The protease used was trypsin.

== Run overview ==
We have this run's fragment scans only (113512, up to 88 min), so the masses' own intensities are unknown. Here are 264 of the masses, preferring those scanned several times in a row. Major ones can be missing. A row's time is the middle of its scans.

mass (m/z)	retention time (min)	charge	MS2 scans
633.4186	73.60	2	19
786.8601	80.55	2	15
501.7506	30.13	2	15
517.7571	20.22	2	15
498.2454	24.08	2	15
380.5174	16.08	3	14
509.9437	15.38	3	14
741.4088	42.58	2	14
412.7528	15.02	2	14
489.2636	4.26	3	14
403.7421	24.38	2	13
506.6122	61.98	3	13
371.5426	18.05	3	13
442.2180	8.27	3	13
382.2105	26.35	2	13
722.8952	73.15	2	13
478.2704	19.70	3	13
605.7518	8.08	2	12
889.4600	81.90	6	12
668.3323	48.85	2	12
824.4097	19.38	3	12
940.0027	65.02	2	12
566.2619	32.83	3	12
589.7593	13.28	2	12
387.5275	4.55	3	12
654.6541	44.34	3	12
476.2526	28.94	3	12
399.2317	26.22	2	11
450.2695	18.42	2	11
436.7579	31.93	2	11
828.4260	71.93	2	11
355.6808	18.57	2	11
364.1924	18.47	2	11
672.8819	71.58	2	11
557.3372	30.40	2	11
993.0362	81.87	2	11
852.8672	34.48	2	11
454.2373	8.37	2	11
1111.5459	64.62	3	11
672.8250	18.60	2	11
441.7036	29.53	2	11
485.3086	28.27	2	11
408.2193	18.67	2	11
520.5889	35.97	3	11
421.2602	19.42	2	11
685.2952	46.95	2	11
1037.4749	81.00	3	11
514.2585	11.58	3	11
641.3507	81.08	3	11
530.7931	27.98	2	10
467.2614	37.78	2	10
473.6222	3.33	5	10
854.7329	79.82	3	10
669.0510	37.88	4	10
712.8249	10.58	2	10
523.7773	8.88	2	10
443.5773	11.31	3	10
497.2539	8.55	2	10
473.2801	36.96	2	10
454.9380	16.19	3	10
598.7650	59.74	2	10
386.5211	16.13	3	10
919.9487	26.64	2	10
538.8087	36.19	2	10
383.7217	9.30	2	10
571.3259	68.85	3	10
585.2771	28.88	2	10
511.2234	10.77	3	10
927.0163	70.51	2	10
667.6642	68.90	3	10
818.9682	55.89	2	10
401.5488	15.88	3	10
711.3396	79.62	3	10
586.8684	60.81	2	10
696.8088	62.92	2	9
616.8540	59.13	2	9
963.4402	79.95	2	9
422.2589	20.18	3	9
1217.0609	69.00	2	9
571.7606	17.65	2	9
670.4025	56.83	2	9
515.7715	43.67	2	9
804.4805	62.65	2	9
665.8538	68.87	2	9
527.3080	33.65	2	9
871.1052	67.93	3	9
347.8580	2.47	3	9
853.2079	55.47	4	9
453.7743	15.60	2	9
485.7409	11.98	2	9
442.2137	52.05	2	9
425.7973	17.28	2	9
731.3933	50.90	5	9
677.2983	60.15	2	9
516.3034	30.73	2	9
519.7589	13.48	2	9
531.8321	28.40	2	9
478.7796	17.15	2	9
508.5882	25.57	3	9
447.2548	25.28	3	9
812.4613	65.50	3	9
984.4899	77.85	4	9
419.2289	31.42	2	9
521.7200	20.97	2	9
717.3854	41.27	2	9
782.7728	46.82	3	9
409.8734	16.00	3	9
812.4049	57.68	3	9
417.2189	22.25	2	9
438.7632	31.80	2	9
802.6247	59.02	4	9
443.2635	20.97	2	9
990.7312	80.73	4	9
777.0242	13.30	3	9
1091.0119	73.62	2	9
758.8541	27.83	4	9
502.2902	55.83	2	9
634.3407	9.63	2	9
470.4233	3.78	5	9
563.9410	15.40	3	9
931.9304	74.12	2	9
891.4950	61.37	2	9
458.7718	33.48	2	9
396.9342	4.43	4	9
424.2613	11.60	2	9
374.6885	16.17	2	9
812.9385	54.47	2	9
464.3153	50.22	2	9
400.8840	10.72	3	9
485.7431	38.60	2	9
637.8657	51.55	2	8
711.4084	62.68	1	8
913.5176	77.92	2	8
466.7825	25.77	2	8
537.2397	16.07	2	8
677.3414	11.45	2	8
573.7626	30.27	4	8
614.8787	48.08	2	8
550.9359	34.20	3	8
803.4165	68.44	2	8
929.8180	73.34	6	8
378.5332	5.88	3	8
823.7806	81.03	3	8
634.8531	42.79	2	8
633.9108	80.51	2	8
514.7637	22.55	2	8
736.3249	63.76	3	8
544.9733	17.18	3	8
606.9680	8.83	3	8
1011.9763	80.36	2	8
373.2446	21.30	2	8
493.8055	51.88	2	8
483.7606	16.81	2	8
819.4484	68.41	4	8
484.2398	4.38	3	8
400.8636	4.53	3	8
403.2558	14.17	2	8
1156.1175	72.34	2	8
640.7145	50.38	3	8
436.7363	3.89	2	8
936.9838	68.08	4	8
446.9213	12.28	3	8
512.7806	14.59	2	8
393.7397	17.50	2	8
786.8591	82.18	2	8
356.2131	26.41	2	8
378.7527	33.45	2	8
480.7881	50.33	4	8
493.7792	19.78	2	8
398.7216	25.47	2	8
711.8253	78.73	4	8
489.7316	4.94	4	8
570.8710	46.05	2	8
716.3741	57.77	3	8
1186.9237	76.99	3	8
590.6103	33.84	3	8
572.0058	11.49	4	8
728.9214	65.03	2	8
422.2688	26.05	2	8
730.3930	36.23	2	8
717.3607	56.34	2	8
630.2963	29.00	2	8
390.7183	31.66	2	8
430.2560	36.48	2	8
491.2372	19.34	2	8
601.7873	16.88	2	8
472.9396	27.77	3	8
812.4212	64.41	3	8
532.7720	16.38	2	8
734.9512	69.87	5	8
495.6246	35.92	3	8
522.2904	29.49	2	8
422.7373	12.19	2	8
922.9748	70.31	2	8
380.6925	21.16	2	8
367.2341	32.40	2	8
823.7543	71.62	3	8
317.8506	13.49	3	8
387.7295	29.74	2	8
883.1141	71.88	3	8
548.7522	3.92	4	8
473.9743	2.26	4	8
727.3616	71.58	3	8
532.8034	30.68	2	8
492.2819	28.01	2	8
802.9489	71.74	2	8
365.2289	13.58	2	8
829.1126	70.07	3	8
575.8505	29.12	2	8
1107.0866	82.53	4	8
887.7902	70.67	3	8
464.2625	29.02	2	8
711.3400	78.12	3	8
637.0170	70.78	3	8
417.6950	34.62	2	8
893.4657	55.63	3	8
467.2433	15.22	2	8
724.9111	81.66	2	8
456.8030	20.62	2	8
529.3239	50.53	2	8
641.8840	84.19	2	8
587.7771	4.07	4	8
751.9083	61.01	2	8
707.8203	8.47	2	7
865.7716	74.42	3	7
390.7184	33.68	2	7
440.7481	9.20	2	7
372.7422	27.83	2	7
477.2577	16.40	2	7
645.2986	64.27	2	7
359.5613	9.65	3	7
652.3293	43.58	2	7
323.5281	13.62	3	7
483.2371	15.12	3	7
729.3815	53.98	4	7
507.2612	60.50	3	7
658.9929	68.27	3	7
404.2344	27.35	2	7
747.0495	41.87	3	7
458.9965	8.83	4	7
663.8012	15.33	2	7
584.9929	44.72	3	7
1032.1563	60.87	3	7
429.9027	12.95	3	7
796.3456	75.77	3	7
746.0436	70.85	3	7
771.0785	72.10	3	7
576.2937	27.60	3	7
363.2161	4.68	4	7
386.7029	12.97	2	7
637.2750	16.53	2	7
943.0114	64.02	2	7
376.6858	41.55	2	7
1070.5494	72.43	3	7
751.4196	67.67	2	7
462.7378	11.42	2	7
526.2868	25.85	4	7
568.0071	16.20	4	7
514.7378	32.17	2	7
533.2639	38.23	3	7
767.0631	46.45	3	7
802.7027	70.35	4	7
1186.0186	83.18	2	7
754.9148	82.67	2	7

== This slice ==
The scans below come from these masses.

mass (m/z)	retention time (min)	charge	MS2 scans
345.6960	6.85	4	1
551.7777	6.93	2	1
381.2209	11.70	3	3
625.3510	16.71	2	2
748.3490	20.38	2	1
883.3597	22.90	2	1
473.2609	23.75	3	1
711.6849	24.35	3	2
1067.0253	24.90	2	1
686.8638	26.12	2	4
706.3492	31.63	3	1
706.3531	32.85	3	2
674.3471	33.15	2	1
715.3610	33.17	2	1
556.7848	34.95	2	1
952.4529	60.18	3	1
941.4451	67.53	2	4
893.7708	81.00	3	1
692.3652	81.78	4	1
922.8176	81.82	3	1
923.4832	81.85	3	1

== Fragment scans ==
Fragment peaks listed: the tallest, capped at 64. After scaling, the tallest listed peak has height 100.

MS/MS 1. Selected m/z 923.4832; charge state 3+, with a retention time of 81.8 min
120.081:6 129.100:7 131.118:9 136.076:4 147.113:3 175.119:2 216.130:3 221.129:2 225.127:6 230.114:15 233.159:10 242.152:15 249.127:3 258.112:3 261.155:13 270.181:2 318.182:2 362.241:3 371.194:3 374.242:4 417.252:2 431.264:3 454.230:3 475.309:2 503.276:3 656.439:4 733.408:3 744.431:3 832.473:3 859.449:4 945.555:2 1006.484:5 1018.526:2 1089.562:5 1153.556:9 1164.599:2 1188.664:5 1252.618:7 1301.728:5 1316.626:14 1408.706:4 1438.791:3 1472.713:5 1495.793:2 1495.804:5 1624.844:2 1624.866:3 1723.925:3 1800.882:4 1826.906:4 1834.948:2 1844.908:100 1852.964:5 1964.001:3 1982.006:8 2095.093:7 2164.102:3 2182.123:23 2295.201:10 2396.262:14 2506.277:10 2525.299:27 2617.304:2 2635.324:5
Peptide candidates:
- LQETLSLEEVEGHLNEIVEEISKK as its M+2 isotope (confidence 99%)
Fragment matches: {"147.11": "y1", "225.13": "b2-NH3", "242.15": "b2", "362.24": "y3", "371.19": "b3", "454.23": "b4-H2O", "733.41": "y6", "832.47": "y7", "945.56": "y8", "1301.73": "y11", "1438.79": "y12", "1495.80": "y13", "1624.84": "y14", "1723.93": "y15", "1834.95": "y16-H2O", "1852.96": "y16", "1964.00": "y17-H2O", "1982.01": "y17", "2095.09": "y18", "2164.10": "y19-H2O", "2182.12": "y19", "2295.20": "y20", "2396.26": "y21", "2525.30": "y22", "2635.32": "y23-H2O"}

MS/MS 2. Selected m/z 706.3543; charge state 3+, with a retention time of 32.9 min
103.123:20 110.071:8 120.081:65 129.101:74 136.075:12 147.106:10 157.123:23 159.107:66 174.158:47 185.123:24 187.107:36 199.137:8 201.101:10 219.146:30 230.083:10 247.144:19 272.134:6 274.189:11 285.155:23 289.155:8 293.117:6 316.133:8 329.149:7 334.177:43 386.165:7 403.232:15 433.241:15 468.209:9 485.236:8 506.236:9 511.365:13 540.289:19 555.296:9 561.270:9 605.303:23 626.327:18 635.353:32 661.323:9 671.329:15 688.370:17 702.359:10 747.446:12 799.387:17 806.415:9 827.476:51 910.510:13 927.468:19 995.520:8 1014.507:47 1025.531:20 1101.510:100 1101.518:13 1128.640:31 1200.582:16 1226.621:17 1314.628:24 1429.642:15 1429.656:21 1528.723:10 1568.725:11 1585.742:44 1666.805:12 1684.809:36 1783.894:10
Peptide candidates:
- SVFVVGVDNVSSQQMHEVR (confidence 99%)
Fragment matches: {"110.07": "imm(H)", "120.08": "imm(F)", "187.11": "b2", "274.19": "y2", "329.15": "internal VDN", "334.18": "b3", "386.17": "internal GVDN", "403.23": "y3", "433.24": "b4", "540.29": "y4", "671.33": "y5", "799.39": "y6", "1101.51": "y9", "1200.58": "y10", "1314.63": "y11", "1429.64": "y12", "1528.72": "y13", "1568.73": "y14-NH3", "1585.74": "y14", "1666.81": "y15-H2O", "1684.81": "y15", "1783.89": "y16"}

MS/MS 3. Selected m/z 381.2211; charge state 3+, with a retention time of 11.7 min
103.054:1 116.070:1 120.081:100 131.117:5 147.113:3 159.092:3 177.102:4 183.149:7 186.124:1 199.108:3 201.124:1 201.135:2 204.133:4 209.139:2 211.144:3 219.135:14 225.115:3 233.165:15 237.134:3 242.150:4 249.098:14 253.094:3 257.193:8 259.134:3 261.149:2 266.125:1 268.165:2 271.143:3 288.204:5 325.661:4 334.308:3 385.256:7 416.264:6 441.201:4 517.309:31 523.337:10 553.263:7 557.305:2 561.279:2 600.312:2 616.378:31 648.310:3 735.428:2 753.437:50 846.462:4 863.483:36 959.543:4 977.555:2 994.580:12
Peptide candidates:
- FLQHVTQLR (confidence 99%)
Fragment matches: {"120.08": "imm(F)", "201.12": "internal VT", "209.14": "internal HV-CO", "233.17": "a2", "237.13": "internal HV", "242.15": "internal LQ", "266.13": "internal QH", "288.20": "y2", "416.26": "y3", "517.31": "y4", "616.38": "y5", "735.43": "y6-H2O", "753.44": "y6", "863.48": "y7-H2O", "977.56": "y8-NH3", "994.58": "y8"}

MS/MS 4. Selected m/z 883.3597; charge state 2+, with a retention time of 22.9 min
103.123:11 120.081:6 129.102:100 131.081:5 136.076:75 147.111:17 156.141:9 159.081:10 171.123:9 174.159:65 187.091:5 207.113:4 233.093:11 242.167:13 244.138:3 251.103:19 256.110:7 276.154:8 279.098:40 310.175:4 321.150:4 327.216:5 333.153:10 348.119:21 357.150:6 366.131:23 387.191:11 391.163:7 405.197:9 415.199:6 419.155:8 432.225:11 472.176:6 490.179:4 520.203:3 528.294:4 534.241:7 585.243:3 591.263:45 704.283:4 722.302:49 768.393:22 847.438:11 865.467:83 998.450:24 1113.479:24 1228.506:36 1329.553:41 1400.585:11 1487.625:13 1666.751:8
Peptide candidates:
- YDSATDDLYMGEEEK (confidence 99%)
Fragment matches: {"129.10": "y1-H2O", "136.08": "imm(Y)", "147.11": "y1", "251.10": "a2", "276.15": "y2", "279.10": "b2", "348.12": "b3-H2O", "366.13": "b3", "387.19": "y3-H2O", "405.20": "y3", "419.16": "b4-H2O", "520.20": "b5-H2O", "534.24": "y4", "591.26": "y5", "722.30": "y6", "998.45": "y8", "1113.48": "y9", "1228.51": "y10", "1329.55": "y11", "1400.59": "y12", "1487.63": "y13"}

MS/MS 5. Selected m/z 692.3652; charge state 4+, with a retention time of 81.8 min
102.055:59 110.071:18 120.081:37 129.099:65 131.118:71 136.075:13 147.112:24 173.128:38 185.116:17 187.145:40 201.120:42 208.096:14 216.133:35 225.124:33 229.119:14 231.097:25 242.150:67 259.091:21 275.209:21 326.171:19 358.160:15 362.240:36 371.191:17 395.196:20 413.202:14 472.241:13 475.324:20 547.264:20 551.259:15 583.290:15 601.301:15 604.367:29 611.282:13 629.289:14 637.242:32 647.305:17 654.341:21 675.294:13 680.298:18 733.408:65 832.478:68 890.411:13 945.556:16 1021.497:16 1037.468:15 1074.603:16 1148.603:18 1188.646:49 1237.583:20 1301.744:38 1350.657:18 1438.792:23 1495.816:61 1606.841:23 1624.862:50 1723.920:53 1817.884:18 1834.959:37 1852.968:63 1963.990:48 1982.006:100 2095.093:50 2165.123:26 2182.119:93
Peptide candidates:
- LQETLSLEEVEGHLNEIVEEISKK (confidence 99%)
Fragment matches: {"102.06": "imm(E)", "110.07": "imm(H)", "147.11": "y1", "216.13": "internal SK", "225.12": "b2-NH3", "229.12": "internal EV", "231.10": "internal ET", "242.15": "b2", "259.09": "internal EE", "275.21": "y2", "358.16": "internal EEV", "362.24": "y3", "371.19": "b3", "472.24": "b4", "475.32": "y4", "604.37": "y5", "654.34": "b6-H2O", "733.41": "y6", "832.48": "y7", "945.56": "y8", "1074.60": "y9", "1188.65": "y10", "1301.74": "y11", "1438.79": "y12", "1495.82": "y13", "1606.84": "y14-H2O", "1624.86": "y14", "1723.92": "y15", "1834.96": "y16-H2O", "1852.97": "y16", "1963.99": "y17-H2O", "1982.01": "y17", "2095.09": "y18", "2182.12": "y19"}

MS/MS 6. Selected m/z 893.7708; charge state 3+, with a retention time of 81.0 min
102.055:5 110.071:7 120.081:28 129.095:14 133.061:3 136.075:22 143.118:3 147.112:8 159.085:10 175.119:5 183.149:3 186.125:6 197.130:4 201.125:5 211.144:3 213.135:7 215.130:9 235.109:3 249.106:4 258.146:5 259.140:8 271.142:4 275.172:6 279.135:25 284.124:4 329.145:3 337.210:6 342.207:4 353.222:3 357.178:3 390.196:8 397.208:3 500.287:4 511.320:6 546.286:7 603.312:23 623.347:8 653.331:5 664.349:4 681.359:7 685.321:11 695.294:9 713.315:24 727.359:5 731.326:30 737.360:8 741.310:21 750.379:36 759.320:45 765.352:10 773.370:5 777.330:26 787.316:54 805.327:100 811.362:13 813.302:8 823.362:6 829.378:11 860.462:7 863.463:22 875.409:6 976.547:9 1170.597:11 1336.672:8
Peptide candidates:
- VAYSLFFEN(+0.98)GNVDSGTLLFGGVDQK as its M+1 isotope (confidence 70%)
- VAYSLFFENGN(+0.98)VDSGTLLFGGVDQK as its M+1 isotope (confidence 15%)
Fragment matches (best match): {"102.06": "imm(E)", "120.08": "imm(F)", "136.08": "imm(Y)", "143.12": "a2", "147.11": "y1", "258.15": "y2-NH3", "271.14": "internal GNV", "275.17": "y2", "329.15": "internal NVD", "390.20": "y3", "546.29": "y5", "603.31": "y6", "681.36": "b6", "750.38": "y7", "863.46": "y8", "976.55": "y9", "1336.67": "y13"}

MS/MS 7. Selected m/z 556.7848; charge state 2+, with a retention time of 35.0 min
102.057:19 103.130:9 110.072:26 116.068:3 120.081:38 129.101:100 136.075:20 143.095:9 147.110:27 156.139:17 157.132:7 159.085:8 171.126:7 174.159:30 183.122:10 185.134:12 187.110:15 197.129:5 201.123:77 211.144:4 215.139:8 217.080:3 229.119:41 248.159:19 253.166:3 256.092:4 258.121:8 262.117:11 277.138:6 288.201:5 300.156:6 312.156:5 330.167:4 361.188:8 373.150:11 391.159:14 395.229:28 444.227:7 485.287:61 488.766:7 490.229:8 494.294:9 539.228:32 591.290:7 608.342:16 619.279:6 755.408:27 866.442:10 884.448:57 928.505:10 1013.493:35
Peptide candidates:
- VEEFNVFTK (confidence 99%)
Fragment matches: {"120.08": "imm(F)", "129.10": "y1-H2O", "147.11": "y1", "201.12": "a2", "229.12": "b2", "248.16": "y2", "262.12": "internal FN", "330.17": "a3", "361.19": "internal FNV", "373.15": "internal EFN-H2O", "391.16": "internal EFN", "395.23": "y3", "490.23": "internal EFNV", "494.29": "y4", "608.34": "y5", "619.28": "b5", "755.41": "y6", "866.44": "y7-H2O", "884.45": "y7", "1013.49": "y8"}

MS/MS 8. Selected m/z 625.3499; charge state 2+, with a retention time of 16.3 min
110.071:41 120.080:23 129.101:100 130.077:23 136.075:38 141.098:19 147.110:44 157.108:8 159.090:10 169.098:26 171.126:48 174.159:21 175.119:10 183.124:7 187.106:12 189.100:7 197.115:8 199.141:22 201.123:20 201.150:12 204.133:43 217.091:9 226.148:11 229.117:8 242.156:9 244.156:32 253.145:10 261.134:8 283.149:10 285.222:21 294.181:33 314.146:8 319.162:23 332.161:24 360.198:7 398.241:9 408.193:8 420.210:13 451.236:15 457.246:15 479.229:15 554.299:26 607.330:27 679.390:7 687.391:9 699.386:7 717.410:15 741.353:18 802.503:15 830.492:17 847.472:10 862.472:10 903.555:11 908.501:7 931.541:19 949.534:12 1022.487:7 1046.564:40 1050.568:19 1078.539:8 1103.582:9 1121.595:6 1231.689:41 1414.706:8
Peptide candidates:
- RFVNVTLTN(+0.98)GK (confidence 99%)
Fragment matches: {"120.08": "imm(F)", "147.11": "y1", "187.11": "y2-NH3", "204.13": "y2", "319.16": "y3", "420.21": "y4", "699.39": "b6-H2O", "717.41": "b6", "830.49": "b7", "931.54": "b8", "1046.56": "b9", "1103.58": "b10"}

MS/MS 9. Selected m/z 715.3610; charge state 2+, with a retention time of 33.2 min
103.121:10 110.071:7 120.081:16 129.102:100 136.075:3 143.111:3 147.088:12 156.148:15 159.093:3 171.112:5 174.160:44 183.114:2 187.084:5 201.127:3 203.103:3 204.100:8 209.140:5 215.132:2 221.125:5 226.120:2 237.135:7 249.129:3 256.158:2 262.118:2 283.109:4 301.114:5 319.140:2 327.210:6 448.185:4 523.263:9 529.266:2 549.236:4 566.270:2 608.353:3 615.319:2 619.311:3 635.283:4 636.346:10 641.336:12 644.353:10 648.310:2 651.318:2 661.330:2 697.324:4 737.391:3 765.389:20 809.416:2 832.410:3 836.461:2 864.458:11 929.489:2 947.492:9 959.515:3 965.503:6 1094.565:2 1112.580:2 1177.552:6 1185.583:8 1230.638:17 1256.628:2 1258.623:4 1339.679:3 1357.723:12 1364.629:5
Peptide candidates:
- HVTNALEVTFNGQ (confidence 99%)
Fragment matches: {"110.07": "imm(H)", "120.08": "imm(F)", "204.10": "y2", "209.14": "a2", "237.14": "b2", "301.11": "y3-NH3", "319.14": "internal FNG", "448.19": "y4-NH3", "523.26": "b5", "549.24": "y5-NH3", "608.35": "a6", "636.35": "b6", "737.39": "a7", "765.39": "b7", "836.46": "a8", "864.46": "b8", "947.49": "b9-H2O", "965.50": "b9", "1094.57": "b10-H2O", "1112.58": "b10"}

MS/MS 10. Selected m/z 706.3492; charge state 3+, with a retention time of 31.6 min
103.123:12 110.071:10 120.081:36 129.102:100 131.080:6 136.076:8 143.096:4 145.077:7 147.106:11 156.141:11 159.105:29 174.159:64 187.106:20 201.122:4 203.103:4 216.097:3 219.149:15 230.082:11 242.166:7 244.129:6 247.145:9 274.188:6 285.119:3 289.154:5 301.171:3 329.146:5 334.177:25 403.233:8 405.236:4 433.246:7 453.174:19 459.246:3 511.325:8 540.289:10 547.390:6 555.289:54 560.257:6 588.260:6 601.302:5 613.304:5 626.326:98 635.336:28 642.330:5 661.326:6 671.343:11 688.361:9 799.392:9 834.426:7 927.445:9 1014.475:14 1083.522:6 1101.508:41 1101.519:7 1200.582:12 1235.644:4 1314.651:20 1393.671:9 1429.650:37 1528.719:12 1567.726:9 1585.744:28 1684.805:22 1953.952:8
Same precursor as scan 2. The peaks in common include that scan's y4, y6, y9, y10, y12, y13, y14 and y15.
Peptide candidates:
- SVFVVGVDNVSSQQMHEVR (confidence 90%)
Fragment matches: {"110.07": "imm(H)", "120.08": "imm(F)", "187.11": "b2", "274.19": "y2", "329.15": "internal VDN", "334.18": "b3", "403.23": "y3", "433.25": "b4", "540.29": "y4", "799.39": "y6", "927.45": "y7", "1014.48": "y8", "1101.51": "y9", "1200.58": "y10", "1429.65": "y12", "1528.72": "y13", "1567.73": "y14-H2O", "1585.74": "y14", "1684.81": "y15"}

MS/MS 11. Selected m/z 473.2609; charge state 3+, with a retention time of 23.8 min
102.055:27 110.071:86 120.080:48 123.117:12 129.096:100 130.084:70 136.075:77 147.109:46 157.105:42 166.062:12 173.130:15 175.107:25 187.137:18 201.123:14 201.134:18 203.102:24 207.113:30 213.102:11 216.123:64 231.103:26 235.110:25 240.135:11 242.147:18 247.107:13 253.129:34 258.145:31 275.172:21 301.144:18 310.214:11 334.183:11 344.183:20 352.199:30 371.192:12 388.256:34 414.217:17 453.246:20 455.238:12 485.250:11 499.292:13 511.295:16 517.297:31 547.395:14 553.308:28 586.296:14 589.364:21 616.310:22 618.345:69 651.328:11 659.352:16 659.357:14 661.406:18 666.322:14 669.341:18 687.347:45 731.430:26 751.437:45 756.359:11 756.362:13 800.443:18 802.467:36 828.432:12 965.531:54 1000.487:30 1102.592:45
Peptide candidates:
- TTLHYALTELQK (confidence 99%)
Fragment matches: {"102.06": "imm(E)", "110.07": "imm(H)", "130.08": "y1-NH3", "136.08": "imm(Y)", "175.11": "a2", "203.10": "b2", "207.11": "internal YA-CO", "235.11": "internal YA", "258.15": "y2-NH3", "275.17": "y2", "344.18": "internal LTE", "352.20": "internal TLH", "371.19": "internal ELQ", "388.26": "y3", "414.22": "internal LHY", "453.25": "b4", "485.25": "internal LHYA", "499.29": "y4-H2O", "517.30": "y4", "616.31": "b5", "618.35": "y5", "659.35": "a6", "669.34": "b6-H2O", "687.35": "b6", "731.43": "y6", "802.47": "y7", "965.53": "y8", "1102.59": "y9"}

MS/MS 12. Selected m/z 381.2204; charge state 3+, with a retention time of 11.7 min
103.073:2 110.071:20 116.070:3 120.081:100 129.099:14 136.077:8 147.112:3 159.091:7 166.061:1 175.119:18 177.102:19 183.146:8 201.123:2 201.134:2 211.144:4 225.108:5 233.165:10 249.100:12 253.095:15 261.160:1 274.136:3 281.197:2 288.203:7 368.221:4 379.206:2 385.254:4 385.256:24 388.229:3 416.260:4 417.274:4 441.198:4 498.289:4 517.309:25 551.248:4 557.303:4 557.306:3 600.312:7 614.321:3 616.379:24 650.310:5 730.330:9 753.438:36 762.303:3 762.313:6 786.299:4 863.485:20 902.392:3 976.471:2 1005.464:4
Same precursor as scan 3 and at about the same time. Recurring here: that scan's y2, y3, y4, y5 and y6.
Peptide candidates:
- FLQHVTQLR (confidence 99%)
Fragment matches: {"110.07": "imm(H)", "120.08": "imm(F)", "175.12": "y1", "201.12": "internal VT", "233.17": "a2", "261.16": "b2", "288.20": "y2", "379.21": "internal LQH", "416.26": "y3", "517.31": "y4", "616.38": "y5", "753.44": "y6", "863.49": "y7-H2O"}

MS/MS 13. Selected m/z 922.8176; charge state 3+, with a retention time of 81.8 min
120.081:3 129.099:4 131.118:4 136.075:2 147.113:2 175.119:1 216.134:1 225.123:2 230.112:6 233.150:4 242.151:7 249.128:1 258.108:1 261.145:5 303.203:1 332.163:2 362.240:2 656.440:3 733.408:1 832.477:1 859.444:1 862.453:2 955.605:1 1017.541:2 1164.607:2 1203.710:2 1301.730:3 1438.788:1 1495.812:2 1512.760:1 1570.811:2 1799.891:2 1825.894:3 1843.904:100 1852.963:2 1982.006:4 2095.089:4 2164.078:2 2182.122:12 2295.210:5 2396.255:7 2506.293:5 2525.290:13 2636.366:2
The same neutral mass as scan 5, at another charge and at about the same time. The peaks in common include that scan's y7, y11, y12, y13, y16, y17, y18 and y19.
Peptide candidates:
- LQETLSLEEVEGHLNEIVEEISKK (confidence 99%)
Fragment matches: {"147.11": "y1", "225.12": "b2-NH3", "242.15": "b2", "362.24": "y3", "733.41": "y6", "832.48": "y7", "1301.73": "y11", "1438.79": "y12", "1495.81": "y13", "1852.96": "y16", "1982.01": "y17", "2095.09": "y18", "2182.12": "y19", "2295.21": "y20", "2396.26": "y21", "2525.29": "y22"}

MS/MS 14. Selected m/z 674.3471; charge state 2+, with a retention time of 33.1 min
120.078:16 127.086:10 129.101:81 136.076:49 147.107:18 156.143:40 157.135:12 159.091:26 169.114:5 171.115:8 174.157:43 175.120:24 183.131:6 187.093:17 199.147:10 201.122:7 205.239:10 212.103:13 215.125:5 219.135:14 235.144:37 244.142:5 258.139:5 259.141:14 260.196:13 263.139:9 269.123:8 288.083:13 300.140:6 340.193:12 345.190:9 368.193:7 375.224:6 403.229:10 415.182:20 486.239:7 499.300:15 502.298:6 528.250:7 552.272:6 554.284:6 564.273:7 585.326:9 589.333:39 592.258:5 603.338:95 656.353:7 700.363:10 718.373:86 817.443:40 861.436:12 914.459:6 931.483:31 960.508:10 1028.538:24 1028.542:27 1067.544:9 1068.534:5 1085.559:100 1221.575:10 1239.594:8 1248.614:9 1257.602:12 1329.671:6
Peptide candidates:
- VYGPNVESVIDR (confidence 99%)
Fragment matches: {"136.08": "imm(Y)", "175.12": "y1", "212.10": "internal PN", "235.14": "a2", "263.14": "b2", "269.12": "internal GPN", "368.19": "internal GPNV", "403.23": "y3", "502.30": "y4", "589.33": "y5", "700.36": "y6-H2O", "718.37": "y6", "817.44": "y7", "914.46": "y8-NH3", "931.48": "y8", "1028.54": "y9", "1067.54": "y10-H2O", "1068.53": "y10-NH3", "1085.56": "y10", "1248.61": "y11"}

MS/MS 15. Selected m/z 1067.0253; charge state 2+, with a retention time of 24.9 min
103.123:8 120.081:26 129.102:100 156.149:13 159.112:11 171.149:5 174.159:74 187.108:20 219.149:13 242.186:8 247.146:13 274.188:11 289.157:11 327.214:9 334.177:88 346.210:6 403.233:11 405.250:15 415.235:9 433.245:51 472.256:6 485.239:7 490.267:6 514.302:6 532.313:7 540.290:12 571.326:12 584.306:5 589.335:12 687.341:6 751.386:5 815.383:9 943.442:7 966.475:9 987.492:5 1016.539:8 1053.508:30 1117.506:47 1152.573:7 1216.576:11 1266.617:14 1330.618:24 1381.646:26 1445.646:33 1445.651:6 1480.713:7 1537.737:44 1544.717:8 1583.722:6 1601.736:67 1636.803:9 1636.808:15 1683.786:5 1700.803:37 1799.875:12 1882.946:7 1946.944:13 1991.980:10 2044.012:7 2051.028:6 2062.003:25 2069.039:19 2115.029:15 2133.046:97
Relative to scan 2, this peptide measures about 15.99 Da heavier. Shared peaks include that scan's b2, b3, b4, y2, y3 and y4. Shifted by that mass: scan 2's y6 to 815.38, y9 to 1117.51, y10 to 1216.58, y11 to 1330.62, y12 to 1445.65.
Peptide candidates:
- SVFVVGVDNVSSQQM(+15.99)HEVR (confidence 99%)
Fragment matches: {"120.08": "imm(F)", "159.11": "a2", "187.11": "b2", "219.15": "internal VF-CO", "247.15": "internal VF", "274.19": "y2", "334.18": "b3", "403.23": "y3", "405.25": "a4", "415.24": "b4-H2O", "433.25": "b4", "514.30": "b5-H2O", "532.31": "b5", "540.29": "y4", "571.33": "b6-H2O", "589.34": "b6", "751.39": "y6-CH4SO", "815.38": "y6", "943.44": "y7", "966.48": "y8-CH4SO", "1016.54": "b10", "1053.51": "y9-CH4SO", "1117.51": "y9", "1152.57": "y10-CH4SO", "1216.58": "y10", "1266.62": "y11-CH4SO", "1330.62": "y11", "1381.65": "y12-CH4SO", "1445.65": "y12", "1480.71": "y13-CH4SO", "1537.74": "y14-CH4SO", "1544.72": "y13", "1583.72": "y14-H2O", "1601.74": "y14", "1636.81": "y15-CH4SO", "1683.79": "y15-NH3", "1700.80": "y15", "1799.88": "y16", "1882.95": "y17-CH4SO", "1946.94": "y17", "2133.05": "precursor"}

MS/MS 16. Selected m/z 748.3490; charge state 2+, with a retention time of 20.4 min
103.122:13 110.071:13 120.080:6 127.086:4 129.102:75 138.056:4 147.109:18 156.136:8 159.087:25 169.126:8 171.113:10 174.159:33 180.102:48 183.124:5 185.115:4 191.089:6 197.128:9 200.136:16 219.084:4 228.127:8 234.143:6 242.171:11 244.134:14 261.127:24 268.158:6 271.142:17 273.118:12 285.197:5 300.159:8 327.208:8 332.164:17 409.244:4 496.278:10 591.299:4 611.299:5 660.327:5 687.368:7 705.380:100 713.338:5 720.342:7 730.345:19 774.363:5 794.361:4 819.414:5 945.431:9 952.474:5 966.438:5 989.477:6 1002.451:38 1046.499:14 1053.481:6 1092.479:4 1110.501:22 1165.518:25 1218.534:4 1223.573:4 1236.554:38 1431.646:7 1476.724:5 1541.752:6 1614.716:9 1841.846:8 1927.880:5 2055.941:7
Peptide candidates:
- SANLGSM(+15.99)VEDIESK (confidence 90%)
Fragment matches: {"129.10": "y1-H2O", "234.14": "y2", "273.12": "b3", "591.30": "y5", "720.34": "y6", "819.41": "y7", "966.44": "y8", "989.48": "y9-CH4SO", "1046.50": "y10-CH4SO", "1053.48": "y9", "1092.48": "y10-H2O", "1110.50": "y10", "1223.57": "y11"}

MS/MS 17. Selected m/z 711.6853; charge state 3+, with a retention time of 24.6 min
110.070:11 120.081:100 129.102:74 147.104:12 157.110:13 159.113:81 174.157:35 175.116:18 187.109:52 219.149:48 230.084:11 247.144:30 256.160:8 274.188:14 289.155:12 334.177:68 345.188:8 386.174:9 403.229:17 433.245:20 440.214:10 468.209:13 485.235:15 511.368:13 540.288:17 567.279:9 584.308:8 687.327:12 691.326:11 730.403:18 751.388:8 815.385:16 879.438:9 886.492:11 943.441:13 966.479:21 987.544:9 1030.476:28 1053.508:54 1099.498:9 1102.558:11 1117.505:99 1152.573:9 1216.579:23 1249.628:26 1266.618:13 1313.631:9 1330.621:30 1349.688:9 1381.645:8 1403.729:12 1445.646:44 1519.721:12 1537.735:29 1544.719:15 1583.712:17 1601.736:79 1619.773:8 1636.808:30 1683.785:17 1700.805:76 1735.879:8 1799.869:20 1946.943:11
Same neutral mass as scan 15, at another charge and at about the same time. Shared peaks include that scan's y10, y11, y12, y13, y14, y15, y16 and y17.
Peptide candidates:
- SVFVVGVDNVSSQQM(+15.99)HEVR (confidence 99%)
Fragment matches: {"110.07": "imm(H)", "120.08": "imm(F)", "157.11": "y1-H2O", "159.11": "a2", "187.11": "b2", "219.15": "internal VF-CO", "247.14": "internal VF", "274.19": "y2", "334.18": "b3", "403.23": "y3", "433.25": "b4", "540.29": "y4", "687.33": "y5", "751.39": "y6-CH4SO", "815.39": "y6", "879.44": "y7-CH4SO", "943.44": "y7", "966.48": "y8-CH4SO", "1030.48": "y8", "1053.51": "y9-CH4SO", "1099.50": "y9-H2O", "1117.51": "y9", "1152.57": "y10-CH4SO", "1216.58": "y10", "1266.62": "y11-CH4SO", "1330.62": "y11", "1381.65": "y12-CH4SO", "1445.65": "y12", "1537.74": "y14-CH4SO", "1544.72": "y13", "1583.71": "y14-H2O", "1601.74": "y14", "1636.81": "y15-CH4SO", "1683.79": "y15-NH3", "1700.81": "y15", "1735.88": "y16-CH4SO", "1799.87": "y16", "1946.94": "y17"}
Probable second peptide in the scan: ATFDTGVHAVTFR/2 at m/z 711.36, with y6 730.40, y8 886.49, y9 987.54, y11 1249.63

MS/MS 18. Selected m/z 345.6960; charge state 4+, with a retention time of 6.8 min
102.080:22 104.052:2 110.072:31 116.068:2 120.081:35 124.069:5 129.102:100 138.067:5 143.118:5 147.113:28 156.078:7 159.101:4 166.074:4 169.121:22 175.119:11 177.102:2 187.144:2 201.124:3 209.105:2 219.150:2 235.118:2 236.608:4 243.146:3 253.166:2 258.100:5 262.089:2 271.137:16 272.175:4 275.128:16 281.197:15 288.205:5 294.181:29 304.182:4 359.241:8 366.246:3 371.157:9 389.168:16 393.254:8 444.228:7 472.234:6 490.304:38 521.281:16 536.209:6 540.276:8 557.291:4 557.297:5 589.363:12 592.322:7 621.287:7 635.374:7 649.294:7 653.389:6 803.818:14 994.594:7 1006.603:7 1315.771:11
Peptide candidates:
- HHNM(+15.99)LLKPVFK (confidence 99%)
Fragment matches: {"104.05": "imm(M)", "110.07": "imm(H)", "120.08": "imm(F)", "129.10": "y1-H2O", "138.07": "b2^2+", "147.11": "y1", "275.13": "b2", "294.18": "y2", "366.25": "y6^2+", "371.16": "b3-H2O", "389.17": "b3", "393.25": "y3", "490.30": "y4", "536.21": "b4", "649.29": "b5"}

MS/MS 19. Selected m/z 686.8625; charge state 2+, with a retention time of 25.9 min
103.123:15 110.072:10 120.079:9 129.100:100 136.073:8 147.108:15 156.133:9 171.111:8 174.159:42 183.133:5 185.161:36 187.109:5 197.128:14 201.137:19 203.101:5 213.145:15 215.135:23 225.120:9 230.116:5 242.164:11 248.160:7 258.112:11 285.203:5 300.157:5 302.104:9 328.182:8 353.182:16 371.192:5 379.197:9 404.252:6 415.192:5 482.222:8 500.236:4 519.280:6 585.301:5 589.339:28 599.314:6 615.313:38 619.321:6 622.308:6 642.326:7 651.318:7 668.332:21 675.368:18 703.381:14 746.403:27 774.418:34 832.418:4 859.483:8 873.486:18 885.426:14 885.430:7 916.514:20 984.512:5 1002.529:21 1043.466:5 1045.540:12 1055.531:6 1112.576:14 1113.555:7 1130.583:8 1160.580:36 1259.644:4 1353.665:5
Peptide candidates:
- ELQEVANPIMTK (confidence 99%)
Fragment matches: {"225.12": "b2-H2O", "248.16": "y2", "300.16": "internal EVA", "353.18": "b3-H2O", "371.19": "b3", "379.20": "y3", "482.22": "b4-H2O", "500.24": "b4", "589.34": "y5", "703.38": "y6", "774.42": "y7", "873.49": "y8", "984.51": "y9-H2O", "1002.53": "y9", "1112.58": "y10-H2O", "1113.56": "y10-NH3", "1130.58": "y10"}

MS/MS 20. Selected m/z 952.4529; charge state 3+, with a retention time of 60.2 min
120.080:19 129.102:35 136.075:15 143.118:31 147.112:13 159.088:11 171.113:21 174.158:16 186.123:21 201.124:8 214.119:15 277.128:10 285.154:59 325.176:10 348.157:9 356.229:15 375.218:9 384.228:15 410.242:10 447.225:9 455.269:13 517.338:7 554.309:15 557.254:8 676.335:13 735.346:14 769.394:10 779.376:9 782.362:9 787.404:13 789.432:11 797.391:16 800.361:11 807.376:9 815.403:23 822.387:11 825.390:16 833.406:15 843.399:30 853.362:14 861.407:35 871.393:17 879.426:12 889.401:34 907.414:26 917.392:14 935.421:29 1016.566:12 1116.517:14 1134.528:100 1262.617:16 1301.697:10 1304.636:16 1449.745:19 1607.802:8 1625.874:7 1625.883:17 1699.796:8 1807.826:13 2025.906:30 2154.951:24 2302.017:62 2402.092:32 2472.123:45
Peptide candidates:
- GINVAVFEAFDEDWKPNTSGTSDVEK (confidence 99%)
Fragment matches: {"120.08": "imm(F)", "129.10": "y1-H2O", "143.12": "a2", "147.11": "y1", "171.11": "b2", "186.12": "internal NV-CO", "214.12": "internal NV", "285.15": "b3", "348.16": "internal FEA", "356.23": "a4", "375.22": "y3", "384.23": "b4", "447.23": "internal AVFE", "455.27": "b5", "735.35": "y7", "782.36": "y14^2+", "822.39": "y8", "861.41": "b15^2+", "1116.52": "y11-H2O", "1134.53": "y11", "1262.62": "y12", "1807.83": "y16", "2025.91": "y18", "2154.95": "y19", "2302.02": "y20", "2472.12": "y22"}

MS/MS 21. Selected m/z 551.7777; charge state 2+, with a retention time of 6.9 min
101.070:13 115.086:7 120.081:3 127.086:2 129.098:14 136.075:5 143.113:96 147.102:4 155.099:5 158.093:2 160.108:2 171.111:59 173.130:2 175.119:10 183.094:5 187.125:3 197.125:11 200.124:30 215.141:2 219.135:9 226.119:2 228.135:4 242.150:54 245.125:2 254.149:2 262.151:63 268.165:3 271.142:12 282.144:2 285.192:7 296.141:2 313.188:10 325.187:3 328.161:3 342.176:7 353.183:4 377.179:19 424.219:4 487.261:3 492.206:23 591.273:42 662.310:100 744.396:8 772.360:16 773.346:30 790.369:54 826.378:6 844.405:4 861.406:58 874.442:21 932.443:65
Peptide candidates:
- GIAAQAVDDSR (confidence 99%)
Fragment matches: {"101.07": "imm(Q)", "158.09": "y1-NH3", "171.11": "b2", "175.12": "y1", "242.15": "b3", "245.13": "y2-NH3", "262.15": "y2", "271.14": "internal AAQ", "285.19": "a4", "296.14": "y5^2+", "313.19": "b4", "342.18": "internal AAQA", "377.18": "y3", "424.22": "b5-NH3", "492.21": "y4", "591.27": "y5", "662.31": "y6", "772.36": "y7-H2O", "773.35": "y7-NH3", "790.37": "y7", "861.41": "y8", "932.44": "y9"}

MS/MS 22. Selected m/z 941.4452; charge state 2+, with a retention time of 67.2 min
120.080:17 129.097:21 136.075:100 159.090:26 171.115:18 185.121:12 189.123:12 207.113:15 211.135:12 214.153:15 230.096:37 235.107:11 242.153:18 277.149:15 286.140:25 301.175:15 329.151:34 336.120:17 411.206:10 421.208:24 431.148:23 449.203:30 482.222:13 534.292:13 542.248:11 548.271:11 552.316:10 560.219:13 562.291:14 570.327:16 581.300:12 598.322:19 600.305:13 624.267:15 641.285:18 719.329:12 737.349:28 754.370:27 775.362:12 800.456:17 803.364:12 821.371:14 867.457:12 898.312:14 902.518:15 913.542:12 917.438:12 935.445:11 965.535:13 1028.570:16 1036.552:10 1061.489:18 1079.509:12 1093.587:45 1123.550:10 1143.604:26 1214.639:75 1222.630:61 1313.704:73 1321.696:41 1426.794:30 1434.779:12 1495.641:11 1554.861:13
Peptide candidates:
- DNNSPIILQTSNGGAAYF (confidence 70%)
- none of these (confidence 30%)
Fragment matches: {"120.08": "imm(F)", "136.08": "imm(Y)", "329.15": "y2", "431.15": "b4", "624.27": "b6-NH3", "641.29": "b6", "737.35": "b7-NH3", "754.37": "b7", "867.46": "b8"}

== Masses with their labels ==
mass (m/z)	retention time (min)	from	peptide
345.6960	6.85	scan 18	HHNM(+15.99)LLKPVFK
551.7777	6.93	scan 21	GIAAQAVDDSR
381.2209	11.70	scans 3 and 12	FLQHVTQLR
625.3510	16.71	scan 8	RFVNVTLTN(+0.98)GK
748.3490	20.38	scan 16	SANLGSM(+15.99)VEDIESK
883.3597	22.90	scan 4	YDSATDDLYMGEEEK
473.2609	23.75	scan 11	TTLHYALTELQK
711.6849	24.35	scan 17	SVFVVGVDNVSSQQM(+15.99)HEVR
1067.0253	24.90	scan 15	SVFVVGVDNVSSQQM(+15.99)HEVR
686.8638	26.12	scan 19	ELQEVANPIMTK
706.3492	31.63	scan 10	SVFVVGVDNVSSQQMHEVR
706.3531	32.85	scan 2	SVFVVGVDNVSSQQMHEVR
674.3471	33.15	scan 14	VYGPNVESVIDR
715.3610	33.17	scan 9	HVTNALEVTFNGQ
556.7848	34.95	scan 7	VEEFNVFTK
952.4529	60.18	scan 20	GINVAVFEAFDEDWKPNTSGTSDVEK
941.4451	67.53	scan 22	DNNSPIILQTSNGGAAYF (uncertain)
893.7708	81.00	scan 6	VAYSLFFEN(+0.98)GNVDSGTLLFGGVDQK as its M+1 isotope (uncertain)
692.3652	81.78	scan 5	LQETLSLEEVEGHLNEIVEEISKK
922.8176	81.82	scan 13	LQETLSLEEVEGHLNEIVEEISKK
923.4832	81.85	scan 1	LQETLSLEEVEGHLNEIVEEISKK as its M+2 isotope